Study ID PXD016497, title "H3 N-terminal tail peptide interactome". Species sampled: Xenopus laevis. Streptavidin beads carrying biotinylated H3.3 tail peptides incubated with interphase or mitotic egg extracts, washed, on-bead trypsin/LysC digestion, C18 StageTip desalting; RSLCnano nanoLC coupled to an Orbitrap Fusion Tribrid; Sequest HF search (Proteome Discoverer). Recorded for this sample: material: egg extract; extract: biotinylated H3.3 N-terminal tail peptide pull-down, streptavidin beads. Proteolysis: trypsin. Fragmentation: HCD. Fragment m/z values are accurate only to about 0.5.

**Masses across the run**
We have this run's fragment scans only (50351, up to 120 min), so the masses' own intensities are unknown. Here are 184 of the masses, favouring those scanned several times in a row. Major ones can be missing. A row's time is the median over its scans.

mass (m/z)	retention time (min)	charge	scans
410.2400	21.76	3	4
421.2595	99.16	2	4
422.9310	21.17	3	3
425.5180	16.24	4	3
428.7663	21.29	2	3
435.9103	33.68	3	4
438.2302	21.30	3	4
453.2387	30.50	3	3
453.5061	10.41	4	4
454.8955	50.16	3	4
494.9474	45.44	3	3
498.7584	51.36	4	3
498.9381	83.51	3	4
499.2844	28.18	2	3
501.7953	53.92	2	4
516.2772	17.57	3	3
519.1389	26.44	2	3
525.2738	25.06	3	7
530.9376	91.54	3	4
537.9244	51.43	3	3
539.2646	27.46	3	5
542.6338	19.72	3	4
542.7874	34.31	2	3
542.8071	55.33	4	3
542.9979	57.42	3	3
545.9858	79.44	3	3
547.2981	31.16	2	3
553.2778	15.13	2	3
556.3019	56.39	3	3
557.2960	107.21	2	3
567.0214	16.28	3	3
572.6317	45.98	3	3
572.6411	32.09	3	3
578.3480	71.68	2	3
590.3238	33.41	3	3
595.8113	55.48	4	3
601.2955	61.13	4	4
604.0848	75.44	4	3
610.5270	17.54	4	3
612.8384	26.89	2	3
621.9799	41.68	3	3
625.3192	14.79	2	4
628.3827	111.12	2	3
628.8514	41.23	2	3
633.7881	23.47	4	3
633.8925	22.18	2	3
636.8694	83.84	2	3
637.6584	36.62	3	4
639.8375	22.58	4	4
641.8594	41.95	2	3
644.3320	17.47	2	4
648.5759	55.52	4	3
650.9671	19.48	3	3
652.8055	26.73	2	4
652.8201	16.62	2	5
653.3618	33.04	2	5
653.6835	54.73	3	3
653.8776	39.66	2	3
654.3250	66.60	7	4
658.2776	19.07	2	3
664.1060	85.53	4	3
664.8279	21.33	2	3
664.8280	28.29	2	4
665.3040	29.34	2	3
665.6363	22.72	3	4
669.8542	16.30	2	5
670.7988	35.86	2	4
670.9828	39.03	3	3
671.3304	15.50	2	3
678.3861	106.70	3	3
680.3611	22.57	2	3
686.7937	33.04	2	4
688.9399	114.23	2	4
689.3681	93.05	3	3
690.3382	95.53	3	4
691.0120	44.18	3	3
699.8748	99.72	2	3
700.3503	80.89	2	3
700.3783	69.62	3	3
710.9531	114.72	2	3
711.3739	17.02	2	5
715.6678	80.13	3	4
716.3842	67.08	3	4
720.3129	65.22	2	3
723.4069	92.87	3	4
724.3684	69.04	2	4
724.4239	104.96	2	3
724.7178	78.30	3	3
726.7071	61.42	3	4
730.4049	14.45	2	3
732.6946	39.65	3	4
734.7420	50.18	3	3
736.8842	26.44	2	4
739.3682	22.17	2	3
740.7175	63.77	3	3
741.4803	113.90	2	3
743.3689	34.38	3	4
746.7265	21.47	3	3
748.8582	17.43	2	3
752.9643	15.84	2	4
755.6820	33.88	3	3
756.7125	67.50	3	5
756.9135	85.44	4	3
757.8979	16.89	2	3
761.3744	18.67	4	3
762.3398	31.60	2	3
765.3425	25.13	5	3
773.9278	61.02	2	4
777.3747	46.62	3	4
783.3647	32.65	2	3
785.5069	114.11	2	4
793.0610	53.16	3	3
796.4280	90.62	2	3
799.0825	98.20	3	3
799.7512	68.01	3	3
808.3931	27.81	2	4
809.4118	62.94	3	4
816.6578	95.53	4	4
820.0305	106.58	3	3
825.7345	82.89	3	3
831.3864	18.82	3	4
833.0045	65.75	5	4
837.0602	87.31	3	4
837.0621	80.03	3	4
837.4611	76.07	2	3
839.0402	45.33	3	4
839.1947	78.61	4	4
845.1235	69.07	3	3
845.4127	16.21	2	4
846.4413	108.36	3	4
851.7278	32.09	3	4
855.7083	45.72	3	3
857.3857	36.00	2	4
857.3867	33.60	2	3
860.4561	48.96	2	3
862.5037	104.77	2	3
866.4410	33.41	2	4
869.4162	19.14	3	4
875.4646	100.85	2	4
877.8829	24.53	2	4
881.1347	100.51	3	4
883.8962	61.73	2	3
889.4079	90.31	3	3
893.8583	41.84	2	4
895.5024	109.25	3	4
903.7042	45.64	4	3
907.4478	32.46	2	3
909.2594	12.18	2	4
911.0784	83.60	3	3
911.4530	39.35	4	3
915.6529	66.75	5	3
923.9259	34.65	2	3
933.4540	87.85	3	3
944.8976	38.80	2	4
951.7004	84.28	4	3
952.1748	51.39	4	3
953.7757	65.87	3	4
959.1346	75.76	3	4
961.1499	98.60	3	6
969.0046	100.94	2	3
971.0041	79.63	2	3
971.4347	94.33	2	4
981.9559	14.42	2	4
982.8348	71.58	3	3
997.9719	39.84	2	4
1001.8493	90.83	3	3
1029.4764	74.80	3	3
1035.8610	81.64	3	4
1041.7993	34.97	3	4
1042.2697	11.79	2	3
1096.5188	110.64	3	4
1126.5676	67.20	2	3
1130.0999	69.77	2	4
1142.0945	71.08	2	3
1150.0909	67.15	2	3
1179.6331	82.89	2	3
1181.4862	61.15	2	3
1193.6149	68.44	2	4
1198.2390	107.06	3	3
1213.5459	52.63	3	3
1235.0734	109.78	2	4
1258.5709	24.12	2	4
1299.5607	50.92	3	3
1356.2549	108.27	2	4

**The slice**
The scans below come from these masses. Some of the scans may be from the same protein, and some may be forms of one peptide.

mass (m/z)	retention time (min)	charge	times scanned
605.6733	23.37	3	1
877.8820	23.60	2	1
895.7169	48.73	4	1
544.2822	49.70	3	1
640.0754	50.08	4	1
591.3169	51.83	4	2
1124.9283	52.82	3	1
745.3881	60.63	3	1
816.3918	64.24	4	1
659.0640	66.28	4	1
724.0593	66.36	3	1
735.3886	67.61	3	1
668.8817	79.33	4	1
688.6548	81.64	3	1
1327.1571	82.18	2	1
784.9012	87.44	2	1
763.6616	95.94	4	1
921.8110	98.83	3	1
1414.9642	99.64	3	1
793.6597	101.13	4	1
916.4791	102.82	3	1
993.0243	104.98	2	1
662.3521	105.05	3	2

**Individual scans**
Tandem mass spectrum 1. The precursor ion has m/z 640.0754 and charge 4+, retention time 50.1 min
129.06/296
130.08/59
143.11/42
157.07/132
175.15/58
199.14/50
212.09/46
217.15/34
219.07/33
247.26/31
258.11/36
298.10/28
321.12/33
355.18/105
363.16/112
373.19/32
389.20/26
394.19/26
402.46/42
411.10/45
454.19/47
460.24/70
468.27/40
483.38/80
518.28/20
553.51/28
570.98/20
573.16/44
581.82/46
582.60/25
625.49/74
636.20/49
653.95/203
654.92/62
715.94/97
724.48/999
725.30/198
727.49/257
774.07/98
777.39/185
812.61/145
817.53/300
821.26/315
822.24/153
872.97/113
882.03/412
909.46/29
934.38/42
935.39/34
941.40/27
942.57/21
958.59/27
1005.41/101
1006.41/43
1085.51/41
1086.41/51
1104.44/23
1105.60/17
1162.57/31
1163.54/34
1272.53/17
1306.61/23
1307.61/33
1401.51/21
Proposed sequence: NSRYDGQIAVFGSGFQEQLGKQK (0.99)
Protein: E1 ubiquitin-activating enzyme (uba1a, Q801S7)
Interpreted peaks: 460.24 (y4) | 958.59 (y8) | 1162.57 (y10) | 581.82 (y10^2) | 625.49 (y11^2) | 1306.61 (y12) | 653.95 (y12^2) | 727.49 (y13^2) | 777.39 (y14^2) | 812.61 (y15^2) | 636.20 (b5) | 821.26 (b7) | 934.38 (b8) | 1005.41 (b9) | 1104.44 (b10) | 129.06 (y1-H2O) | 258.11 (y2-NH3) | 941.40 (y8-NH3) | 1086.41 (b10-H2O) | 822.24 (b7 M+1) | 1006.41 (b9 M+1)

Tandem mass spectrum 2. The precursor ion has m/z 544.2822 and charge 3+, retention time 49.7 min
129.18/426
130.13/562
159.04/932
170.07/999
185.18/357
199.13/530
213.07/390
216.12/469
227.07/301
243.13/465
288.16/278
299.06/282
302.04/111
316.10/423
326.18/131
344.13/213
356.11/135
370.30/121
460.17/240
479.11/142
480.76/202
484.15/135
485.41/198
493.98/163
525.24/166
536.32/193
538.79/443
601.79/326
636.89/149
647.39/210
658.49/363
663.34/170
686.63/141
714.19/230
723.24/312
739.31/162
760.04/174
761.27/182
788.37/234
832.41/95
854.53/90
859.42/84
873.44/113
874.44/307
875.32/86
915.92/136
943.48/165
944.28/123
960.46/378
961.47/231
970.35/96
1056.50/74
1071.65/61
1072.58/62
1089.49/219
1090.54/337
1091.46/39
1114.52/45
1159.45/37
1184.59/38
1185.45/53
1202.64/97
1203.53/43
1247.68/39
Proposed sequence: WELIEGDAEKEALK (0.99)
Protein: Lupus La protein homolog B (ssb-b, P28049)
Interpreted peaks: 460.17 (y4) | 788.37 (y7) | 302.04 (y8^3) | 960.46 (y9) | 480.76 (y9^2) | 1089.49 (y10) | 1202.64 (y11) | 601.79 (y11^2) | 658.49 (y12^2) | 723.24 (y13^2) | 316.10 (b2) | 686.63 (b12^2) | 243.13 (y2-NH3) | 1072.58 (y10-NH3) | 536.32 (y10-H2O^2) | 1184.59 (y11-H2O) | 1185.45 (y11-NH3) | 288.16 (a2) | 159.04 (imm W) | 961.47 (y9 M+1) | 1203.53 (y11 M+1)

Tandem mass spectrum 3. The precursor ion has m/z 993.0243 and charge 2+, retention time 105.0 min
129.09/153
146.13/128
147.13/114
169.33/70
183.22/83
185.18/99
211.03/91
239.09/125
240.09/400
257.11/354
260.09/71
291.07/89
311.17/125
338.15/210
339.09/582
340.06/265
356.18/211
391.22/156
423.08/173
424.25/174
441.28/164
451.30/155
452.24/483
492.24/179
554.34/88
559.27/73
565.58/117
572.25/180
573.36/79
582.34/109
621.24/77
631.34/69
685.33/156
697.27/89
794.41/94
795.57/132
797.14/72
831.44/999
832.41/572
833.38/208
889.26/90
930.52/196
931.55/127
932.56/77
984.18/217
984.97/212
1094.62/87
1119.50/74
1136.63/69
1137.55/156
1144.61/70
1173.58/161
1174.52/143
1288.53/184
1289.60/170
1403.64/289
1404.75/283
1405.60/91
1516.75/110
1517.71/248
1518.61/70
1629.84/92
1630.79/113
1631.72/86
Proposed sequence: QQVLLDDGWVPLETMIK (0.99)
Protein: Lupus La protein homolog B (ssb-b, P28049) (or a close relative)
Interpreted peaks: 147.13 (y1) | 260.09 (y2) | 391.22 (y3) | 492.24 (y4) | 621.24 (y5) | 831.44 (y7) | 930.52 (y8) | 559.27 (y9^2) | 1173.58 (y10) | 1288.53 (y11) | 1403.64 (y12) | 1516.75 (y13) | 1629.84 (y14) | 257.11 (b2) | 356.18 (b3) | 582.34 (b5) | 697.27 (b6) | 129.09 (y1-H2O) | 239.09 (b2-H2O) | 240.09 (b2-NH3) | 338.15 (b3-H2O) | 339.09 (b3-NH3) | 451.30 (b4-H2O) | 452.24 (b4-NH3) | 794.41 (b7-H2O) | 1136.63 (b10-H2O) | 1137.55 (b10-NH3) | 441.28 (a4) | 554.34 (a5) | 984.18 (precursor-H2O^2) | 832.41 (y7 M+1) | 931.55 (y8 M+1) | 1174.52 (y10 M+1) | 1289.60 (y11 M+1) | 1404.75 (y12 M+1) | 1630.79 (y14 M+1)

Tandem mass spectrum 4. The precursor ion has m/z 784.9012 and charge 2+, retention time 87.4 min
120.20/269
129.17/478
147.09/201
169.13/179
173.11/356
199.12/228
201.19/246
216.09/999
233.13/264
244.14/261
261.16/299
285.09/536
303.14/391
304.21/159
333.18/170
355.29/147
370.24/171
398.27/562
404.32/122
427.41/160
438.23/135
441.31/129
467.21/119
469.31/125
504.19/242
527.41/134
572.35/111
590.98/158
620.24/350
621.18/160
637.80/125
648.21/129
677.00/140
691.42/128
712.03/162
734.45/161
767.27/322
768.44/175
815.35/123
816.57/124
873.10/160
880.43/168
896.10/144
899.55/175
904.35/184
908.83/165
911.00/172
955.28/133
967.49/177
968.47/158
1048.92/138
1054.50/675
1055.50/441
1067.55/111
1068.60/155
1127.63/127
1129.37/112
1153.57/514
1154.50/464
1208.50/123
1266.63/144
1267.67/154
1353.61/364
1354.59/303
Proposed sequence: SQSIVSSIFSEAWK (0.99)
Protein: Ras-associated and pleckstrin homology domains-containing protein 1 isoform X1 (raph1.S, A0A8J0U0N3)
Interpreted peaks: 147.09 (y1) | 333.18 (y2) | 404.32 (y3) | 620.24 (y5) | 767.27 (y6) | 880.43 (y7) | 967.49 (y8) | 1054.50 (y9) | 1153.57 (y10) | 1266.63 (y11) | 1353.61 (y12) | 216.09 (b2) | 303.14 (b3) | 129.17 (y1-H2O) | 199.12 (b2-NH3) | 285.09 (b3-H2O) | 398.27 (b4-H2O) | 120.20 (imm F) | 621.18 (y5 M+1) | 768.44 (y6 M+1) | 1055.50 (y9 M+1) | 1154.50 (y10 M+1) | 1354.59 (y12 M+1)

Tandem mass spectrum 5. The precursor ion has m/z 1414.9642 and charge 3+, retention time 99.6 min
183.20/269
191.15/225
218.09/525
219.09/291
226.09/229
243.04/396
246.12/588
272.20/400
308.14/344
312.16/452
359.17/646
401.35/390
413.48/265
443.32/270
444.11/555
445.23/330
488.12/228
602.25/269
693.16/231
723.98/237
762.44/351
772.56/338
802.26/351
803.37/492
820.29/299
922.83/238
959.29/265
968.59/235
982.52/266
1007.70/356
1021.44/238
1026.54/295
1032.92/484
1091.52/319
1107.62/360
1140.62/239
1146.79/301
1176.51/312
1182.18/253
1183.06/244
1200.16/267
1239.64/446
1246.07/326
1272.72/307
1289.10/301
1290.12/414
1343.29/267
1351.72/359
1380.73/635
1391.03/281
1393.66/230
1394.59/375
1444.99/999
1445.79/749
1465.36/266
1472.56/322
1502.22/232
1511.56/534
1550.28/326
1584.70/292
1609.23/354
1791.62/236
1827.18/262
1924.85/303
Proposed sequence: NMIENSMFEEEPDVVDLAKEPTMNPLESEETEYEPR via the M+1 peak (0.90)
Protein: Leucyl-cystinyl aminopeptidase (lnpep.L, Q5U5D5)
Interpreted peaks: 272.20 (y2) | 401.35 (y3) | 693.16 (y5) | 1182.18 (y20^2) | 1239.64 (y21^2) | 1289.10 (y22^2) | 1444.99 (y25^2) | 246.12 (b2) | 359.17 (b3) | 488.12 (b4) | 602.25 (b5) | 820.29 (b7) | 1032.92 (b18^2) | 802.26 (b7-H2O) | 803.37 (b7-NH3) | 218.09 (a2)

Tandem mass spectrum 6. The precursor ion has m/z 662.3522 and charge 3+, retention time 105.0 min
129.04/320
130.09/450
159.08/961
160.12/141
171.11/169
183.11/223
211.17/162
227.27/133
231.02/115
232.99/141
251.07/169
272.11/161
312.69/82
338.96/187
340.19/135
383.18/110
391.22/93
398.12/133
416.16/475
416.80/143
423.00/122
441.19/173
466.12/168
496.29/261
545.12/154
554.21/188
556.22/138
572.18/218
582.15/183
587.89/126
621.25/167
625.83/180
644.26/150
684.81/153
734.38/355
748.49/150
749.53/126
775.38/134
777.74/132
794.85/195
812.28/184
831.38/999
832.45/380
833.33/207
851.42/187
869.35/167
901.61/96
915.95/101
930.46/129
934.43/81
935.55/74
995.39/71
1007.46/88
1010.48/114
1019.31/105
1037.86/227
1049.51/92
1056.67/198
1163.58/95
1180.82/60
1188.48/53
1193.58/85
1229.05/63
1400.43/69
The same neutral mass as scan 3, in a different charge state and at about the same time. Shared peaks include scan 3's b5, y3, y5, y7 and y8.
Proposed sequence: QQVLLDDGWVPLETMIK (0.99)
Protein: Lupus La protein homolog B (ssb-b, P28049) (or a close relative)
Interpreted peaks: 391.22 (y3) | 621.25 (y5) | 734.38 (y6) | 831.38 (y7) | 416.16 (y7^2) | 930.46 (y8) | 466.12 (y8^2) | 582.15 (b5) | 812.28 (b7) | 869.35 (b8) | 129.04 (y1-H2O) | 441.19 (a4) | 159.08 (imm W) | 832.45 (y7 M+1)

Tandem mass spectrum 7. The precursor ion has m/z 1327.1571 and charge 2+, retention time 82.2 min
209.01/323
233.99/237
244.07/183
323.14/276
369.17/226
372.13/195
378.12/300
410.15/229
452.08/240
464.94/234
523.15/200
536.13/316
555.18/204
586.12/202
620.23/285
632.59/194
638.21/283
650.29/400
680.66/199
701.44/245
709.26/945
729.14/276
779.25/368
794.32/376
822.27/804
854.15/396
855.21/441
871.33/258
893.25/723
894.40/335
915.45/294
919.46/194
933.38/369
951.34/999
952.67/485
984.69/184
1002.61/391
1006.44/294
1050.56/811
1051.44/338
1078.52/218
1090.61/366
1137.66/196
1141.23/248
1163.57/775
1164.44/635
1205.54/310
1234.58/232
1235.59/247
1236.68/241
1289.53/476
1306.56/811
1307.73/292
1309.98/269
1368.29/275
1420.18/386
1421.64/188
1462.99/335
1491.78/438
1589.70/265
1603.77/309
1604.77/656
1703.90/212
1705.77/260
Proposed sequence: AHNEADALEVLALTQAINENASGSSK (0.99)
Protein: E1 ubiquitin-activating enzyme (uba1a, Q801S7)
Interpreted peaks: 233.99 (y2) | 378.12 (y4) | 536.13 (y6) | 650.29 (y7) | 779.25 (y8) | 893.25 (y9) | 1006.44 (y10) | 1205.54 (y12) | 1306.56 (y13) | 1603.77 (y16) | 209.01 (b2) | 323.14 (b3) | 452.08 (b4) | 523.15 (b5) | 638.21 (b6) | 709.26 (b7) | 822.27 (b8) | 951.34 (b9) | 1050.56 (b10) | 1163.57 (b11) | 1234.58 (b12) | 1002.61 (b19^2) | 701.44 (y14-H2O^2) | 620.23 (b6-H2O) | 933.38 (b9-H2O) | 794.32 (a8) | 894.40 (y9 M+1) | 1051.44 (b10 M+1) | 1164.44 (b11 M+1) | 1307.73 (y13 M+1)

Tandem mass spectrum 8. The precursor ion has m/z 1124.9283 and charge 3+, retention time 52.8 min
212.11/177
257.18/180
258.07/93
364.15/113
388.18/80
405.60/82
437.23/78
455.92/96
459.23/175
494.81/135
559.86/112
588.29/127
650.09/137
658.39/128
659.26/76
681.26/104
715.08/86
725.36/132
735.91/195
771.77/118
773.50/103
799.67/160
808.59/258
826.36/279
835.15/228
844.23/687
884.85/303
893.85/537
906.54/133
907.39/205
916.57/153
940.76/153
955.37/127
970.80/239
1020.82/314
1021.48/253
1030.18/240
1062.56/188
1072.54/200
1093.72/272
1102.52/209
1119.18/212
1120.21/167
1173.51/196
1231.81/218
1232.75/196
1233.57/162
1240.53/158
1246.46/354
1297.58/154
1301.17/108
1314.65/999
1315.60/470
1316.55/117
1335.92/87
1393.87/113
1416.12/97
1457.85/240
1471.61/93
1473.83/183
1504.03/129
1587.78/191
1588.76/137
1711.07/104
Proposed sequence: KKPTPIQ(deam)LNPNPEGTAVNGTPTAETNLEALQK (0.25) or KKPTPIQLN(deam)PNPEGTAVNGTPTAETNLEALQK (0.25) or KKPTPIQLNPNPEGTAVN(deam)GTPTAETNLEALQK (0.20) or KKPTPIQLNPN(deam)PEGTAVNGTPTAETNLEALQK (0.05)
Protein: Dual specificity mitogen-activated protein kinase kinase 1 (map2k1, Q05116), if the peptide is right
Interpreted peaks under the best match: 388.18 (y3) | 459.23 (y4) | 588.29 (y5) | 916.57 (y8) | 1314.65 (y12) | 257.18 (b2) | 907.39 (b8) | 1021.48 (b9) | 559.86 (b10^2) | 844.23 (b16^2) | 893.85 (b17^2) | 1030.18 (b20^2) | 1457.85 (b28^2) | 1297.58 (y12-NH3) | 437.23 (b4-H2O) | 884.85 (b17-H2O^2) | 1315.60 (y12 M+1)

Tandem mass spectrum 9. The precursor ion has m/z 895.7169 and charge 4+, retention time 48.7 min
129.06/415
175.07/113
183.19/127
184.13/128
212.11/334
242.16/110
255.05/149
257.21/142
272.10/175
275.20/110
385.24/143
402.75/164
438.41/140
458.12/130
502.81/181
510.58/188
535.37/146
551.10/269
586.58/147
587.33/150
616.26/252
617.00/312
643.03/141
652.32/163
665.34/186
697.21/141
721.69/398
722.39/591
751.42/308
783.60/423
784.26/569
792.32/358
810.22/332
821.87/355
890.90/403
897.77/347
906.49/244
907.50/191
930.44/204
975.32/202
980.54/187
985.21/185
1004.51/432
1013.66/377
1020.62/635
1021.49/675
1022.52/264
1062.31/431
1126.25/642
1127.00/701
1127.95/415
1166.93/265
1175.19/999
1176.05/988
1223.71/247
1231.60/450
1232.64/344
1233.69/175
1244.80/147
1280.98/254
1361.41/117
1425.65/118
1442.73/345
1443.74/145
Proposed sequence: KKPTPIQLNPNPEGTAVNGT(ph)PTAETNLEALQKK (0.70) or KKPTPIQLNPNPEGT(ph)AVNGTPTAETNLEALQKK (0.10)
Protein: Dual specificity mitogen-activated protein kinase kinase 1 (map2k1, Q05116), if the peptide is right
Interpreted peaks under the best match: 275.20 (y2) | 587.33 (y5) | 1244.80 (y11) | 1442.73 (y13) | 897.77 (y16^2) | 1062.31 (y20^2) | 1127.00 (y21^2) | 1175.19 (y22^2) | 821.87 (y23^3) | 1280.98 (y24^2) | 257.21 (b2) | 665.34 (b6) | 906.49 (b8) | 1231.60 (b11) | 616.26 (b11^2) | 385.24 (y3-H2O) | 1425.65 (y13-NH3) | 535.37 (b5-NH3) | 129.06 (y1-H2O or b2^2) | 1020.62 (b9 or b20-H3PO4^2) | 1232.64 (b11 M+1) | 1443.74 (y13 M+1)

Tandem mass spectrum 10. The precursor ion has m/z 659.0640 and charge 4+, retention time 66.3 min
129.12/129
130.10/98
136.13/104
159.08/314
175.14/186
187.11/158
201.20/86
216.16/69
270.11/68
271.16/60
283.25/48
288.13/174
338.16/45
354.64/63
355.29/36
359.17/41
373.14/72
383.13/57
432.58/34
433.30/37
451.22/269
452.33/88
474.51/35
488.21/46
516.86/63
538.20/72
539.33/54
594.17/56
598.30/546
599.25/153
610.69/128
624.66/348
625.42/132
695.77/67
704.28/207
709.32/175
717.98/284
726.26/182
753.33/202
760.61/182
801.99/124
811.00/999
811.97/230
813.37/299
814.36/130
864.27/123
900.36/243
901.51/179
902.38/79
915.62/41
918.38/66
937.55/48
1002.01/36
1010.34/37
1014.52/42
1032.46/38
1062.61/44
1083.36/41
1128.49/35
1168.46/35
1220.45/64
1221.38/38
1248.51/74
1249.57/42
Proposed sequence: SVTIHDQHNTDWADLSSQFYLR (0.99)
Protein: E1 ubiquitin-activating enzyme (uba1a, Q801S7)
Interpreted peaks: 175.14 (y1) | 451.22 (y3) | 598.30 (y4) | 726.26 (y5) | 813.37 (y6) | 1128.49 (y9) | 187.11 (b2) | 201.20 (b4^2) | 538.20 (b5) | 918.38 (b8) | 1032.46 (b9) | 516.86 (b9^2) | 1248.51 (b11) | 624.66 (b11^2) | 717.98 (b12^2) | 811.00 (b14^2) | 433.30 (y3-H2O) | 383.13 (b4-H2O) | 1014.52 (b9-H2O) | 288.13 (y2 or b3) | 753.33 (b13^2 or a7) | 900.36 (y7 or b8-H2O) | 136.13 (imm Y) | 159.08 (imm W) | 452.33 (y3 M+1) | 599.25 (y4 M+1) | 814.36 (y6 M+1) | 1249.57 (b11 M+1)

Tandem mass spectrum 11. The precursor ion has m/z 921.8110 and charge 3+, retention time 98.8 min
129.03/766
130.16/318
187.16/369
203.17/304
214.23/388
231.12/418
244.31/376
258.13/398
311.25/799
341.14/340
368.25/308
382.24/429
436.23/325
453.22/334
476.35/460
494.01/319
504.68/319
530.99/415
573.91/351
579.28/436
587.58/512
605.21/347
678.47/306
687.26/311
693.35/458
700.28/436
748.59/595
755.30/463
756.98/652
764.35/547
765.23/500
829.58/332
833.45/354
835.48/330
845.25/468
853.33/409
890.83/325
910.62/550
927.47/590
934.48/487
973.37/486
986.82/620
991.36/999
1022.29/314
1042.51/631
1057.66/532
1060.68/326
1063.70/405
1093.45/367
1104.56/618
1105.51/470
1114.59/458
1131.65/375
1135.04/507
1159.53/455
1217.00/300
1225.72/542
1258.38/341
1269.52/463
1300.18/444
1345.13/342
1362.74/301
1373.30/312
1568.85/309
Proposed sequence: QLAYQATGNLAPVNAFIGGLAAQEAM(ox)K (0.90)
Protein: E1 ubiquitin-activating enzyme (uba1a, Q801S7)
Interpreted peaks: 693.35 (y6) | 764.35 (y7) | 934.48 (y9) | 991.36 (y10) | 1104.56 (y11) | 833.45 (b8) | 1060.68 (b10) | 1131.65 (b11) | 756.98 (b15^2) | 1042.51 (b10-H2O) | 1300.18 (b26-H2O^2) | 214.23 (a2) | 1105.51 (y11 M+1)

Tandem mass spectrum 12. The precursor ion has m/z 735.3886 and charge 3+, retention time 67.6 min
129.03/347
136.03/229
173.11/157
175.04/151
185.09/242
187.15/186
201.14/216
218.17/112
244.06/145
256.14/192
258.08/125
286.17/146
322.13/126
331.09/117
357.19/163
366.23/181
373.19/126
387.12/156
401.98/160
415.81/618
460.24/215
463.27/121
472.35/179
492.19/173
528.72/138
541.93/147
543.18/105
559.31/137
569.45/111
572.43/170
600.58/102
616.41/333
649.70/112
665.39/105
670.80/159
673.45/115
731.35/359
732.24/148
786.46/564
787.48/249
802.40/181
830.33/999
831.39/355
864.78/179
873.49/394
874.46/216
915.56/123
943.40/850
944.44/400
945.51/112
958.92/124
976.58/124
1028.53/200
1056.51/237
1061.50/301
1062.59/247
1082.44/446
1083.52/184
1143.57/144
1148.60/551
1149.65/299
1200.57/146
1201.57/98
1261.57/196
Proposed sequence: RMQNSNVLISGMSGLGVEIAK (0.99)
Protein: E1 ubiquitin-activating enzyme (uba1a, Q801S7)
Interpreted peaks: 218.17 (y2) | 331.09 (y3) | 460.24 (y4) | 559.31 (y5) | 616.41 (y6) | 786.46 (y8) | 873.49 (y9) | 1061.50 (y11) | 1148.60 (y12) | 1261.57 (y13) | 958.92 (y19^2) | 731.35 (b6) | 366.23 (b6^2) | 830.33 (b7) | 415.81 (b7^2) | 943.40 (b8) | 472.35 (b8^2) | 1056.51 (b9) | 528.72 (b9^2) | 1143.57 (b10) | 572.43 (b10^2) | 1200.57 (b11) | 802.40 (a7) | 1028.53 (a9) | 129.03 (a1 or y1-H2O) | 732.24 (b6 M+1) | 787.48 (y8 M+1) | 831.39 (b7 M+1) | 874.46 (y9 M+1) | 944.44 (b8 M+1) | 1062.59 (y11 M+1) | 1149.65 (y12 M+1) | 1201.57 (b11 M+1)

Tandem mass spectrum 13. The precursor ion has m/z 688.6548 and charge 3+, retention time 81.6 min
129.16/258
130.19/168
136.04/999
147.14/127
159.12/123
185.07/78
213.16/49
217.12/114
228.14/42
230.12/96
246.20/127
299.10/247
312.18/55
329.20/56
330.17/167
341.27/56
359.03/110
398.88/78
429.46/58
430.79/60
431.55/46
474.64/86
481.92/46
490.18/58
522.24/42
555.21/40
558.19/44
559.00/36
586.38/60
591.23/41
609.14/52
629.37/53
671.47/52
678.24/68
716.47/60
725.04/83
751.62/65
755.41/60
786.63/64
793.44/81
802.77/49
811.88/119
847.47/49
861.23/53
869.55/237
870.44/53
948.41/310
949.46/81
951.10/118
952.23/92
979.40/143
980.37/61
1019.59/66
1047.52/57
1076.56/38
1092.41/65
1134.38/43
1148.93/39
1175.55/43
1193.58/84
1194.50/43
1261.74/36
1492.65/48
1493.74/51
Proposed sequence: YYDNEWTLWDRFEVK (0.99)
Protein: E1 ubiquitin-activating enzyme (uba1a, Q801S7)
Interpreted peaks: 147.14 (y1) | 246.20 (y2) | 522.24 (y4) | 678.24 (y5) | 793.44 (y6) | 979.40 (y7) | 490.18 (y7^2) | 1193.58 (y9) | 811.88 (y12^2) | 869.55 (y13^2) | 951.10 (y14^2) | 129.16 (y1-H2O) | 228.14 (y2-H2O) | 299.10 (a2) | 136.04 (imm Y) | 159.12 (imm W) | 980.37 (y7 M+1) | 1194.50 (y9 M+1)

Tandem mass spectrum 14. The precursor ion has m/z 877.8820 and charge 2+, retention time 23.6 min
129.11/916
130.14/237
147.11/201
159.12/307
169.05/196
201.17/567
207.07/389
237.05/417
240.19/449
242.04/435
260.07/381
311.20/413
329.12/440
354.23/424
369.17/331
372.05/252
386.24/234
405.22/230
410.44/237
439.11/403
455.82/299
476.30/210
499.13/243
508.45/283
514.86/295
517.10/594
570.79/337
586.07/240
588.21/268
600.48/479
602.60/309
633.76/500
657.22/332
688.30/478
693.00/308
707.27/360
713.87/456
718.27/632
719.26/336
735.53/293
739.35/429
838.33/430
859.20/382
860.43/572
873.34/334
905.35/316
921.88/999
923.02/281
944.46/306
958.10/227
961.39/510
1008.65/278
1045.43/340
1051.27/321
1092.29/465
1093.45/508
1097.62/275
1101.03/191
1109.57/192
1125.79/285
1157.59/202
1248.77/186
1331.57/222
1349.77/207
Proposed sequence: AEM(ox)KELNEMQQEAST (0.98)
Protein: Thyroglobulin type-1 domain-containing protein (XELAEV_18028769mg, A0A974CS18)
Interpreted peaks: 207.07 (y2) | 201.17 (b2) | 476.30 (b4) | 718.27 (b6) | 961.39 (b8) | 1092.29 (b9) | 739.35 (b12^2) | 588.21 (b5-NH3) | 1331.57 (b11-NH3) | 719.26 (b6 M+1)

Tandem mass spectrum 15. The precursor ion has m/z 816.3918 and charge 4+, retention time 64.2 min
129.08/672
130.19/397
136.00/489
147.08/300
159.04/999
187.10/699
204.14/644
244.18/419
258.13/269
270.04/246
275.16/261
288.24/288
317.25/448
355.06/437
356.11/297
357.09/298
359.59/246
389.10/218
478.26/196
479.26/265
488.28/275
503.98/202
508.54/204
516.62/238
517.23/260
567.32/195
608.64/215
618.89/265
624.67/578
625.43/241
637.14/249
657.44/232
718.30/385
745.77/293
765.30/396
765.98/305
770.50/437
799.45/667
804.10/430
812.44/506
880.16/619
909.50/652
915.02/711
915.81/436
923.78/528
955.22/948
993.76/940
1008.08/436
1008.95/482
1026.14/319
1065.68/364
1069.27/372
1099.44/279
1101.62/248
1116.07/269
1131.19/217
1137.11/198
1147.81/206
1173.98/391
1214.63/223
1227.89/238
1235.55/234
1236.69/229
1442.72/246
Relative to scan 10, the neutral mass is about 629.31 Da heavier. Shared peaks include that scan's b2, b9^2, b11^2 and b12^2. Shifted by that mass: that scan's y6 to 1442.72 (y12 here).
Proposed sequence: SVTIHDQHNTDWADLSSQFYLRESDIGK (0.99)
Protein: E1 ubiquitin-activating enzyme (uba1a, Q801S7)
Interpreted peaks: 147.08 (y1) | 204.14 (y2) | 317.25 (y3) | 1442.72 (y12) | 915.02 (y16^2) | 1008.08 (y17^2) | 1065.68 (y18^2) | 1116.07 (y19^2) | 187.10 (b2) | 288.24 (b3) | 517.23 (b9^2) | 567.32 (b10^2) | 624.67 (b11^2) | 718.30 (b12^2) | 1173.98 (b20^2) | 129.08 (y1-H2O) | 270.04 (b3-H2O or b5^2) | 136.00 (imm Y) | 159.04 (imm W)

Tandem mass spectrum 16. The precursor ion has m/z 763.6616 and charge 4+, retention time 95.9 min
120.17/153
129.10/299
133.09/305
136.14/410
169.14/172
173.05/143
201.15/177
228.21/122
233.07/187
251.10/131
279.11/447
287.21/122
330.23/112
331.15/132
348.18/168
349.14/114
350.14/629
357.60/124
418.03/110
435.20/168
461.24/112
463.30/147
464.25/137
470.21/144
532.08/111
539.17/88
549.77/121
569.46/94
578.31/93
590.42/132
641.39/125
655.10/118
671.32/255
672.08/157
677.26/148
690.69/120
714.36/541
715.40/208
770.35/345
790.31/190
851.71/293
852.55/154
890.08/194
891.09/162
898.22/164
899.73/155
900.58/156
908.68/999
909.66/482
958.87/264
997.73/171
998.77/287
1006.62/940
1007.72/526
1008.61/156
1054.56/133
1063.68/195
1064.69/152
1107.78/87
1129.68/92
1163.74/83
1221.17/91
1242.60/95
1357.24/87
Proposed sequence: YDAIFDSLNPVNGFLSGDKVKPVLLNSK via the M+1 peak (0.99)
Protein: Epidermal growth factor receptor substrate 15 isoform X1 (eps15.L, A0A8J0V262)
Interpreted peaks: 348.18 (y3) | 461.24 (y4) | 770.35 (y7) | 997.73 (y9) | 851.71 (y16^2) | 908.68 (y17^2) | 1006.62 (y19^2) | 1063.68 (y20^2) | 1163.74 (y22^2) | 1221.17 (y23^2) | 279.11 (b2) | 350.14 (b3) | 463.30 (b4) | 129.10 (y1-H2O) | 330.23 (y3-H2O) | 331.15 (y3-NH3) | 1054.56 (y20-H2O^2) | 251.10 (a2) | 435.20 (a4) | 120.17 (imm F) | 136.14 (imm Y)

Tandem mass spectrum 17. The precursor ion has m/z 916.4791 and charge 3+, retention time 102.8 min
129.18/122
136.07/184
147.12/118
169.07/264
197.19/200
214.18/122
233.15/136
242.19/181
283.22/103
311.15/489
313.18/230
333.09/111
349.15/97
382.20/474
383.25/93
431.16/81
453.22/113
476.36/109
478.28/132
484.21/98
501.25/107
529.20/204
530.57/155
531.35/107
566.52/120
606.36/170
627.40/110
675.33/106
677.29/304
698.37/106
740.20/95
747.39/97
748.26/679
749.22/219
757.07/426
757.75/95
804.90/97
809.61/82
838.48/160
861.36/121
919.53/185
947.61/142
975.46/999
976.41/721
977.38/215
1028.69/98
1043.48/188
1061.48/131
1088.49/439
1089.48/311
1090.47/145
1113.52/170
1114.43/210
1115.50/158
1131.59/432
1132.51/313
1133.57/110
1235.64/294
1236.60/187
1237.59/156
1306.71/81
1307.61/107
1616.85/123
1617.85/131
Compared with scan 11, this peptide measures about 16.00 Da lighter. The peaks in common include scan 11's b11 and b15^2. Shifted by that mass: scan 11's y6 to 677.29, y7 to 748.26, y10 to 975.46, y11 to 1088.49.
Proposed sequence: QLAYQATGNLAPVNAFIGGLAAQEAMK (0.98)
Protein: E1 ubiquitin-activating enzyme (uba1a, Q801S7)
Interpreted peaks: 147.12 (y1) | 349.15 (y3) | 478.28 (y4) | 606.36 (y5) | 677.29 (y6) | 748.26 (y7) | 861.36 (y8) | 431.16 (y8^2) | 975.46 (y10) | 1088.49 (y11) | 1235.64 (y12) | 1306.71 (y13) | 1616.85 (y16) | 242.19 (b2) | 313.18 (b3) | 476.36 (b4) | 675.33 (b6) | 1131.59 (b11) | 757.07 (b15^2) | 129.18 (y1-H2O) | 1043.48 (b10-NH3) | 1113.52 (b11-H2O) | 214.18 (a2) | 136.07 (imm Y) | 749.22 (y7 M+1) | 976.41 (y10 M+1) | 1089.48 (y11 M+1) | 1132.51 (b11 M+1) | 1236.60 (y12 M+1) | 1617.85 (y16 M+1)

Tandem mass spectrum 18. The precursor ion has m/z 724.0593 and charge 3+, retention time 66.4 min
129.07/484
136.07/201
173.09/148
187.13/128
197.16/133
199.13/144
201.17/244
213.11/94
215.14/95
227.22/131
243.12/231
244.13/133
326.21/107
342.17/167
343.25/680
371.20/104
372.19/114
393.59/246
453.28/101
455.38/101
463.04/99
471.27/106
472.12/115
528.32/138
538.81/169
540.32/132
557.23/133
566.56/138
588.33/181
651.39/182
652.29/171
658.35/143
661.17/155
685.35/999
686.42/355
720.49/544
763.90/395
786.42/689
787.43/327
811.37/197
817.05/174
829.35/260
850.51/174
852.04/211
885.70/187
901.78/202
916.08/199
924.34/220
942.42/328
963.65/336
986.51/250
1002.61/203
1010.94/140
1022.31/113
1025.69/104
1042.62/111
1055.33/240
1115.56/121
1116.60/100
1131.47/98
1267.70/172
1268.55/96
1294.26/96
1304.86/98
Proposed sequence: (ac)-ADLEKETLLETVTPGEVRK (0.98)
Protein: Pseudouridylate synthase 1 homolog (pus1.S, A0A1L8HQI8)
Interpreted peaks: 588.33 (y5) | 685.35 (y6) | 343.25 (y6^2) | 786.42 (y7) | 986.51 (y9) | 1115.56 (y10) | 850.51 (y15^2) | 342.17 (b3) | 471.27 (b4) | 829.35 (b7) | 942.42 (b8) | 528.32 (b9^2) | 129.07 (y1-H2O) | 924.34 (b8-H2O) | 811.37 (b7-H2O or b15-H2O^2) | 686.42 (y6 M+1) | 787.43 (y7 M+1) | 1116.60 (y10 M+1)

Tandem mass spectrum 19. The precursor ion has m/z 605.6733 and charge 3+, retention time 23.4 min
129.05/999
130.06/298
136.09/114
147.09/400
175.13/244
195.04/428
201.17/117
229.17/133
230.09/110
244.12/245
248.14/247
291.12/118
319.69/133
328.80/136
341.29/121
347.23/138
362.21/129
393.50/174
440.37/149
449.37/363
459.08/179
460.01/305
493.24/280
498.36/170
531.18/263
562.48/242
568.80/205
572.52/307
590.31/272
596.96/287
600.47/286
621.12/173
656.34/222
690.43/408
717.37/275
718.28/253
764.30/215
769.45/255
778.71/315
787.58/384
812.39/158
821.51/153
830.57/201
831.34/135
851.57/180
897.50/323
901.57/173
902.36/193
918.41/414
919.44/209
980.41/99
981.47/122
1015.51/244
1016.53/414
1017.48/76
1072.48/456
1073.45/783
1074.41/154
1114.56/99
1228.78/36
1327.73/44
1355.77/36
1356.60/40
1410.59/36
Proposed sequence: LKERLEQPMTEIVTK (0.99)
Protein: E1 ubiquitin-activating enzyme (uba1a, Q801S7)
Interpreted peaks: 147.09 (y1) | 248.14 (y2) | 347.23 (y3) | 690.43 (y6) | 821.51 (y7) | 918.41 (y8) | 460.01 (y8^2) | 787.58 (y13^2) | 851.57 (y14^2) | 769.45 (b6) | 897.50 (b7) | 449.37 (b7^2) | 1355.77 (b11) | 129.05 (y1-H2O) | 440.37 (b7-H2O^2) | 1327.73 (a11) | 919.44 (y8 M+1)

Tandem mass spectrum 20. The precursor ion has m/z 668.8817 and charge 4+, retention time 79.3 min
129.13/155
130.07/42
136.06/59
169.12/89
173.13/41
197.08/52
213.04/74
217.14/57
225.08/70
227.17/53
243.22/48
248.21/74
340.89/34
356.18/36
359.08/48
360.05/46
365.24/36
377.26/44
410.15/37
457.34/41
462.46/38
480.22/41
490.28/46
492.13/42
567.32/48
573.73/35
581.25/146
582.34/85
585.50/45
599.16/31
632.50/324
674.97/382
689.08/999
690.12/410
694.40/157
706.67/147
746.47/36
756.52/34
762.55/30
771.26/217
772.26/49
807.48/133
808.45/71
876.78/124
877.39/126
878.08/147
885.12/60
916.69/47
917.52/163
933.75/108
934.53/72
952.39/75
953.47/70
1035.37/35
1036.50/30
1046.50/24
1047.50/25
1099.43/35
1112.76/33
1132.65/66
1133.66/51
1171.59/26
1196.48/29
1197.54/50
Proposed sequence: KISFKPLREALQEPDILITDFAK (0.99)
Protein: E1 ubiquitin-activating enzyme (uba1a, Q801S7)
Interpreted peaks: 365.24 (y3) | 480.22 (y4) | 581.25 (y5) | 694.40 (y6) | 807.48 (y7) | 1132.65 (y10) | 706.67 (b12^2) | 771.26 (b13^2) | 877.39 (b15^2) | 933.75 (b16^2) | 129.13 (y1-H2O) | 808.45 (y7 M+1) | 1133.66 (y10 M+1)

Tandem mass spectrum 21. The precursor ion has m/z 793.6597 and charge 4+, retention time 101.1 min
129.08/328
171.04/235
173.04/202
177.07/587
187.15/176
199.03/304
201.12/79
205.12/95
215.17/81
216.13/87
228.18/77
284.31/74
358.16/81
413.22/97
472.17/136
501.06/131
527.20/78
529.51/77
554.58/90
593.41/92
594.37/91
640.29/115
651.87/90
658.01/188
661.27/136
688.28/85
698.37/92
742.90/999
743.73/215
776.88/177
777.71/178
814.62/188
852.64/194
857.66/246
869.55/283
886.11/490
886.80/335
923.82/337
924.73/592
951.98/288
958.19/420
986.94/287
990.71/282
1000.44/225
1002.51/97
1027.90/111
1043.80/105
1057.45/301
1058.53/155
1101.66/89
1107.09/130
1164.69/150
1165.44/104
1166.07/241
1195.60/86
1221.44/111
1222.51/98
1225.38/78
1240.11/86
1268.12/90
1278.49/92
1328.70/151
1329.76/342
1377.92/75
Proposed sequence: GFPTITNLDEIKEWLNDKGPIENIQMR (0.99)
Protein: Lupus La protein homolog B (ssb-b, P28049)
Interpreted peaks: 661.27 (y5) | 1000.44 (y8) | 1057.45 (y9) | 529.51 (y9^2) | 593.41 (y10^2) | 857.66 (y14^2) | 658.01 (y16^3) | 1107.09 (y18^2) | 1164.69 (y19^2) | 776.88 (y19^3) | 1221.44 (y20^2) | 1278.49 (y21^2) | 852.64 (y21^3) | 1328.70 (y22^2) | 886.11 (y22^3) | 923.82 (y23^3) | 205.12 (b2) | 1329.76 (b12) | 187.15 (b2-H2O) | 284.31 (b3-H2O) | 177.07 (a2) | 814.62 (y20^3 or b14-NH3^2) | 1058.53 (y9 M+1)

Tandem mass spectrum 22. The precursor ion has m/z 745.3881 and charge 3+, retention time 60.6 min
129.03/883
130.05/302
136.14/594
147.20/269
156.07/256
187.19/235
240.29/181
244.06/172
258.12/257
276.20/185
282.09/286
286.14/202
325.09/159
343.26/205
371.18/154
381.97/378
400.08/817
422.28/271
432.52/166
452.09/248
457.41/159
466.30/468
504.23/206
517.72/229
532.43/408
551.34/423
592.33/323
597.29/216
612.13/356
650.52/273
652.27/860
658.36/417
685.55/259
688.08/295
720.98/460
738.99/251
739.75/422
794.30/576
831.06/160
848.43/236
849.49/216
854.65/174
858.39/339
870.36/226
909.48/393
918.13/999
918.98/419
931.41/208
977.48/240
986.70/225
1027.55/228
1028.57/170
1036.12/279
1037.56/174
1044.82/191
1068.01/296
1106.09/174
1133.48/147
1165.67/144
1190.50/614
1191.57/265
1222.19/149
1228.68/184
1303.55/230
Proposed sequence: FDHPALLHLGFQGLHEFQK (0.99)
Protein: E1 ubiquitin-activating enzyme (uba1a, Q801S7)
Interpreted peaks: 422.28 (y3) | 276.20 (y4^2) | 858.39 (y7) | 1133.48 (y9) | 1190.50 (y10) | 1303.55 (y11) | 652.27 (y11^2) | 720.98 (y12^2) | 918.13 (y16^2) | 986.70 (y17^2) | 658.36 (y17^3) | 400.08 (b3) | 794.30 (b7) | 931.41 (b8) | 466.30 (b8^2) | 1044.82 (b18^2) | 129.03 (y1-H2O) | 258.12 (y2-NH3) | 977.48 (y17-H2O^2) | 551.34 (b10^2 or y4) | 1191.57 (y10 M+1)

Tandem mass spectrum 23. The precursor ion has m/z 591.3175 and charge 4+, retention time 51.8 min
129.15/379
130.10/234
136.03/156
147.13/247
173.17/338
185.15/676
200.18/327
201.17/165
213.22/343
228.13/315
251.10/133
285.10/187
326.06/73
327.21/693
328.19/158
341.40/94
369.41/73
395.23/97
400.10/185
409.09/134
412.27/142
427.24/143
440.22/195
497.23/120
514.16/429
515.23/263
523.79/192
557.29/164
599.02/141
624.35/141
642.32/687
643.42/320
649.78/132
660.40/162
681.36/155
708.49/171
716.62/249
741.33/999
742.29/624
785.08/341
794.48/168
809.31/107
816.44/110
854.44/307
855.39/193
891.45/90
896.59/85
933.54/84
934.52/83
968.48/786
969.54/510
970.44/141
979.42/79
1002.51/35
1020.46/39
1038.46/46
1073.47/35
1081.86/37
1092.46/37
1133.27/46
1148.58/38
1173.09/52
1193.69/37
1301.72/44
Against scan 22, the neutral mass is about 128.10 Da heavier. Recurring here: scan 22's b3 and b7. Moved by the same mass, divided by the ion's charge: scan 22's y11^2 to 716.62 (y12^2 here), y12^2 to 785.08 (y13^2 here).
Proposed sequence: FDHPALLHLGFQGLHEFQKK (0.99)
Protein: E1 ubiquitin-activating enzyme (uba1a, Q801S7)
Interpreted peaks: 147.13 (y1) | 816.44 (y6) | 716.62 (y12^2) | 785.08 (y13^2) | 523.79 (y13^3) | 933.54 (y16^2) | 400.10 (b3) | 497.23 (b4) | 285.10 (b5^2) | 681.36 (b6) | 341.40 (b6^2) | 794.48 (b7) | 129.15 (y1-H2O) | 1301.72 (y11-NH3) | 708.49 (b13-H2O^2) | 599.02 (y15^3 or b16-H2O^3)

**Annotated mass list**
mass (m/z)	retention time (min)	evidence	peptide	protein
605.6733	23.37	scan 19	LKERLEQPMTEIVTK	uba1a
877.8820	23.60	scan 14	AEM(ox)KELNEMQQEAST	Thyroglobulin type-1 domain-containing protein (A0A974CS18)
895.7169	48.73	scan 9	KKPTPIQLNPNPEGTAVNGT(ph)PTAETNLEALQKK (uncertain)	map2k1, if the peptide is right
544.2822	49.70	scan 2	WELIEGDAEKEALK	ssb-b
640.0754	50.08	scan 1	NSRYDGQIAVFGSGFQEQLGKQK	uba1a
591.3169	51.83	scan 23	FDHPALLHLGFQGLHEFQKK	uba1a
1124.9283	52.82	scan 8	KKPTPIQ(deam)LNPNPEGTAVNGTPTAETNLEALQK (only a guess)	map2k1, if the peptide is right
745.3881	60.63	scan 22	FDHPALLHLGFQGLHEFQK	uba1a
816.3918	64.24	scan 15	SVTIHDQHNTDWADLSSQFYLRESDIGK	uba1a
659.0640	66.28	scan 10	SVTIHDQHNTDWADLSSQFYLR	uba1a
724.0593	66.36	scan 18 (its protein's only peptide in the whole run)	(ac)-ADLEKETLLETVTPGEVRK	pus1.S (rests on one peptide)
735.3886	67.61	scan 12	RMQNSNVLISGMSGLGVEIAK	uba1a
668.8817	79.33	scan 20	KISFKPLREALQEPDILITDFAK	uba1a
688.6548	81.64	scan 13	YYDNEWTLWDRFEVK	uba1a
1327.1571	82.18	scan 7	AHNEADALEVLALTQAINENASGSSK	uba1a
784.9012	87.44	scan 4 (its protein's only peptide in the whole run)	SQSIVSSIFSEAWK	raph1.S (rests on one peptide)
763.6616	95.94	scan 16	YDAIFDSLNPVNGFLSGDKVKPVLLNSK via the M+1 peak	eps15.L
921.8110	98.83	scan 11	QLAYQATGNLAPVNAFIGGLAAQEAM(ox)K	uba1a
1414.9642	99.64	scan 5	NMIENSMFEEEPDVVDLAKEPTMNPLESEETEYEPR via the M+1 peak	lnpep.L
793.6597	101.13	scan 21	GFPTITNLDEIKEWLNDKGPIENIQMR	ssb-b
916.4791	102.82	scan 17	QLAYQATGNLAPVNAFIGGLAAQEAMK	uba1a
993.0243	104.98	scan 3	QQVLLDDGWVPLETMIK	ssb-b (or a close relative)
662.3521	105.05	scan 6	QQVLLDDGWVPLETMIK	ssb-b (or a close relative)

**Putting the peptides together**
- Scans 1, 7, 10, 11, 12, 13, 15, 17, 19, 20, 22 and 23: 11 peptides of E1 ubiquitin-activating enzyme (uba1a, Q801S7). These scans cover residues 68-88, 97-124, 299-341, 348-373, 384-410, 449-471, 948-962 and 1008-1022 of its 1059 residues.
- Scans 2, 3, 6 and 21: 3 peptides of Lupus La protein homolog B (ssb-b, P28049). These scans cover residues 37-53, 116-142 and 302-315 of its 427 residues. 1 of the peptides could also come from a close relative.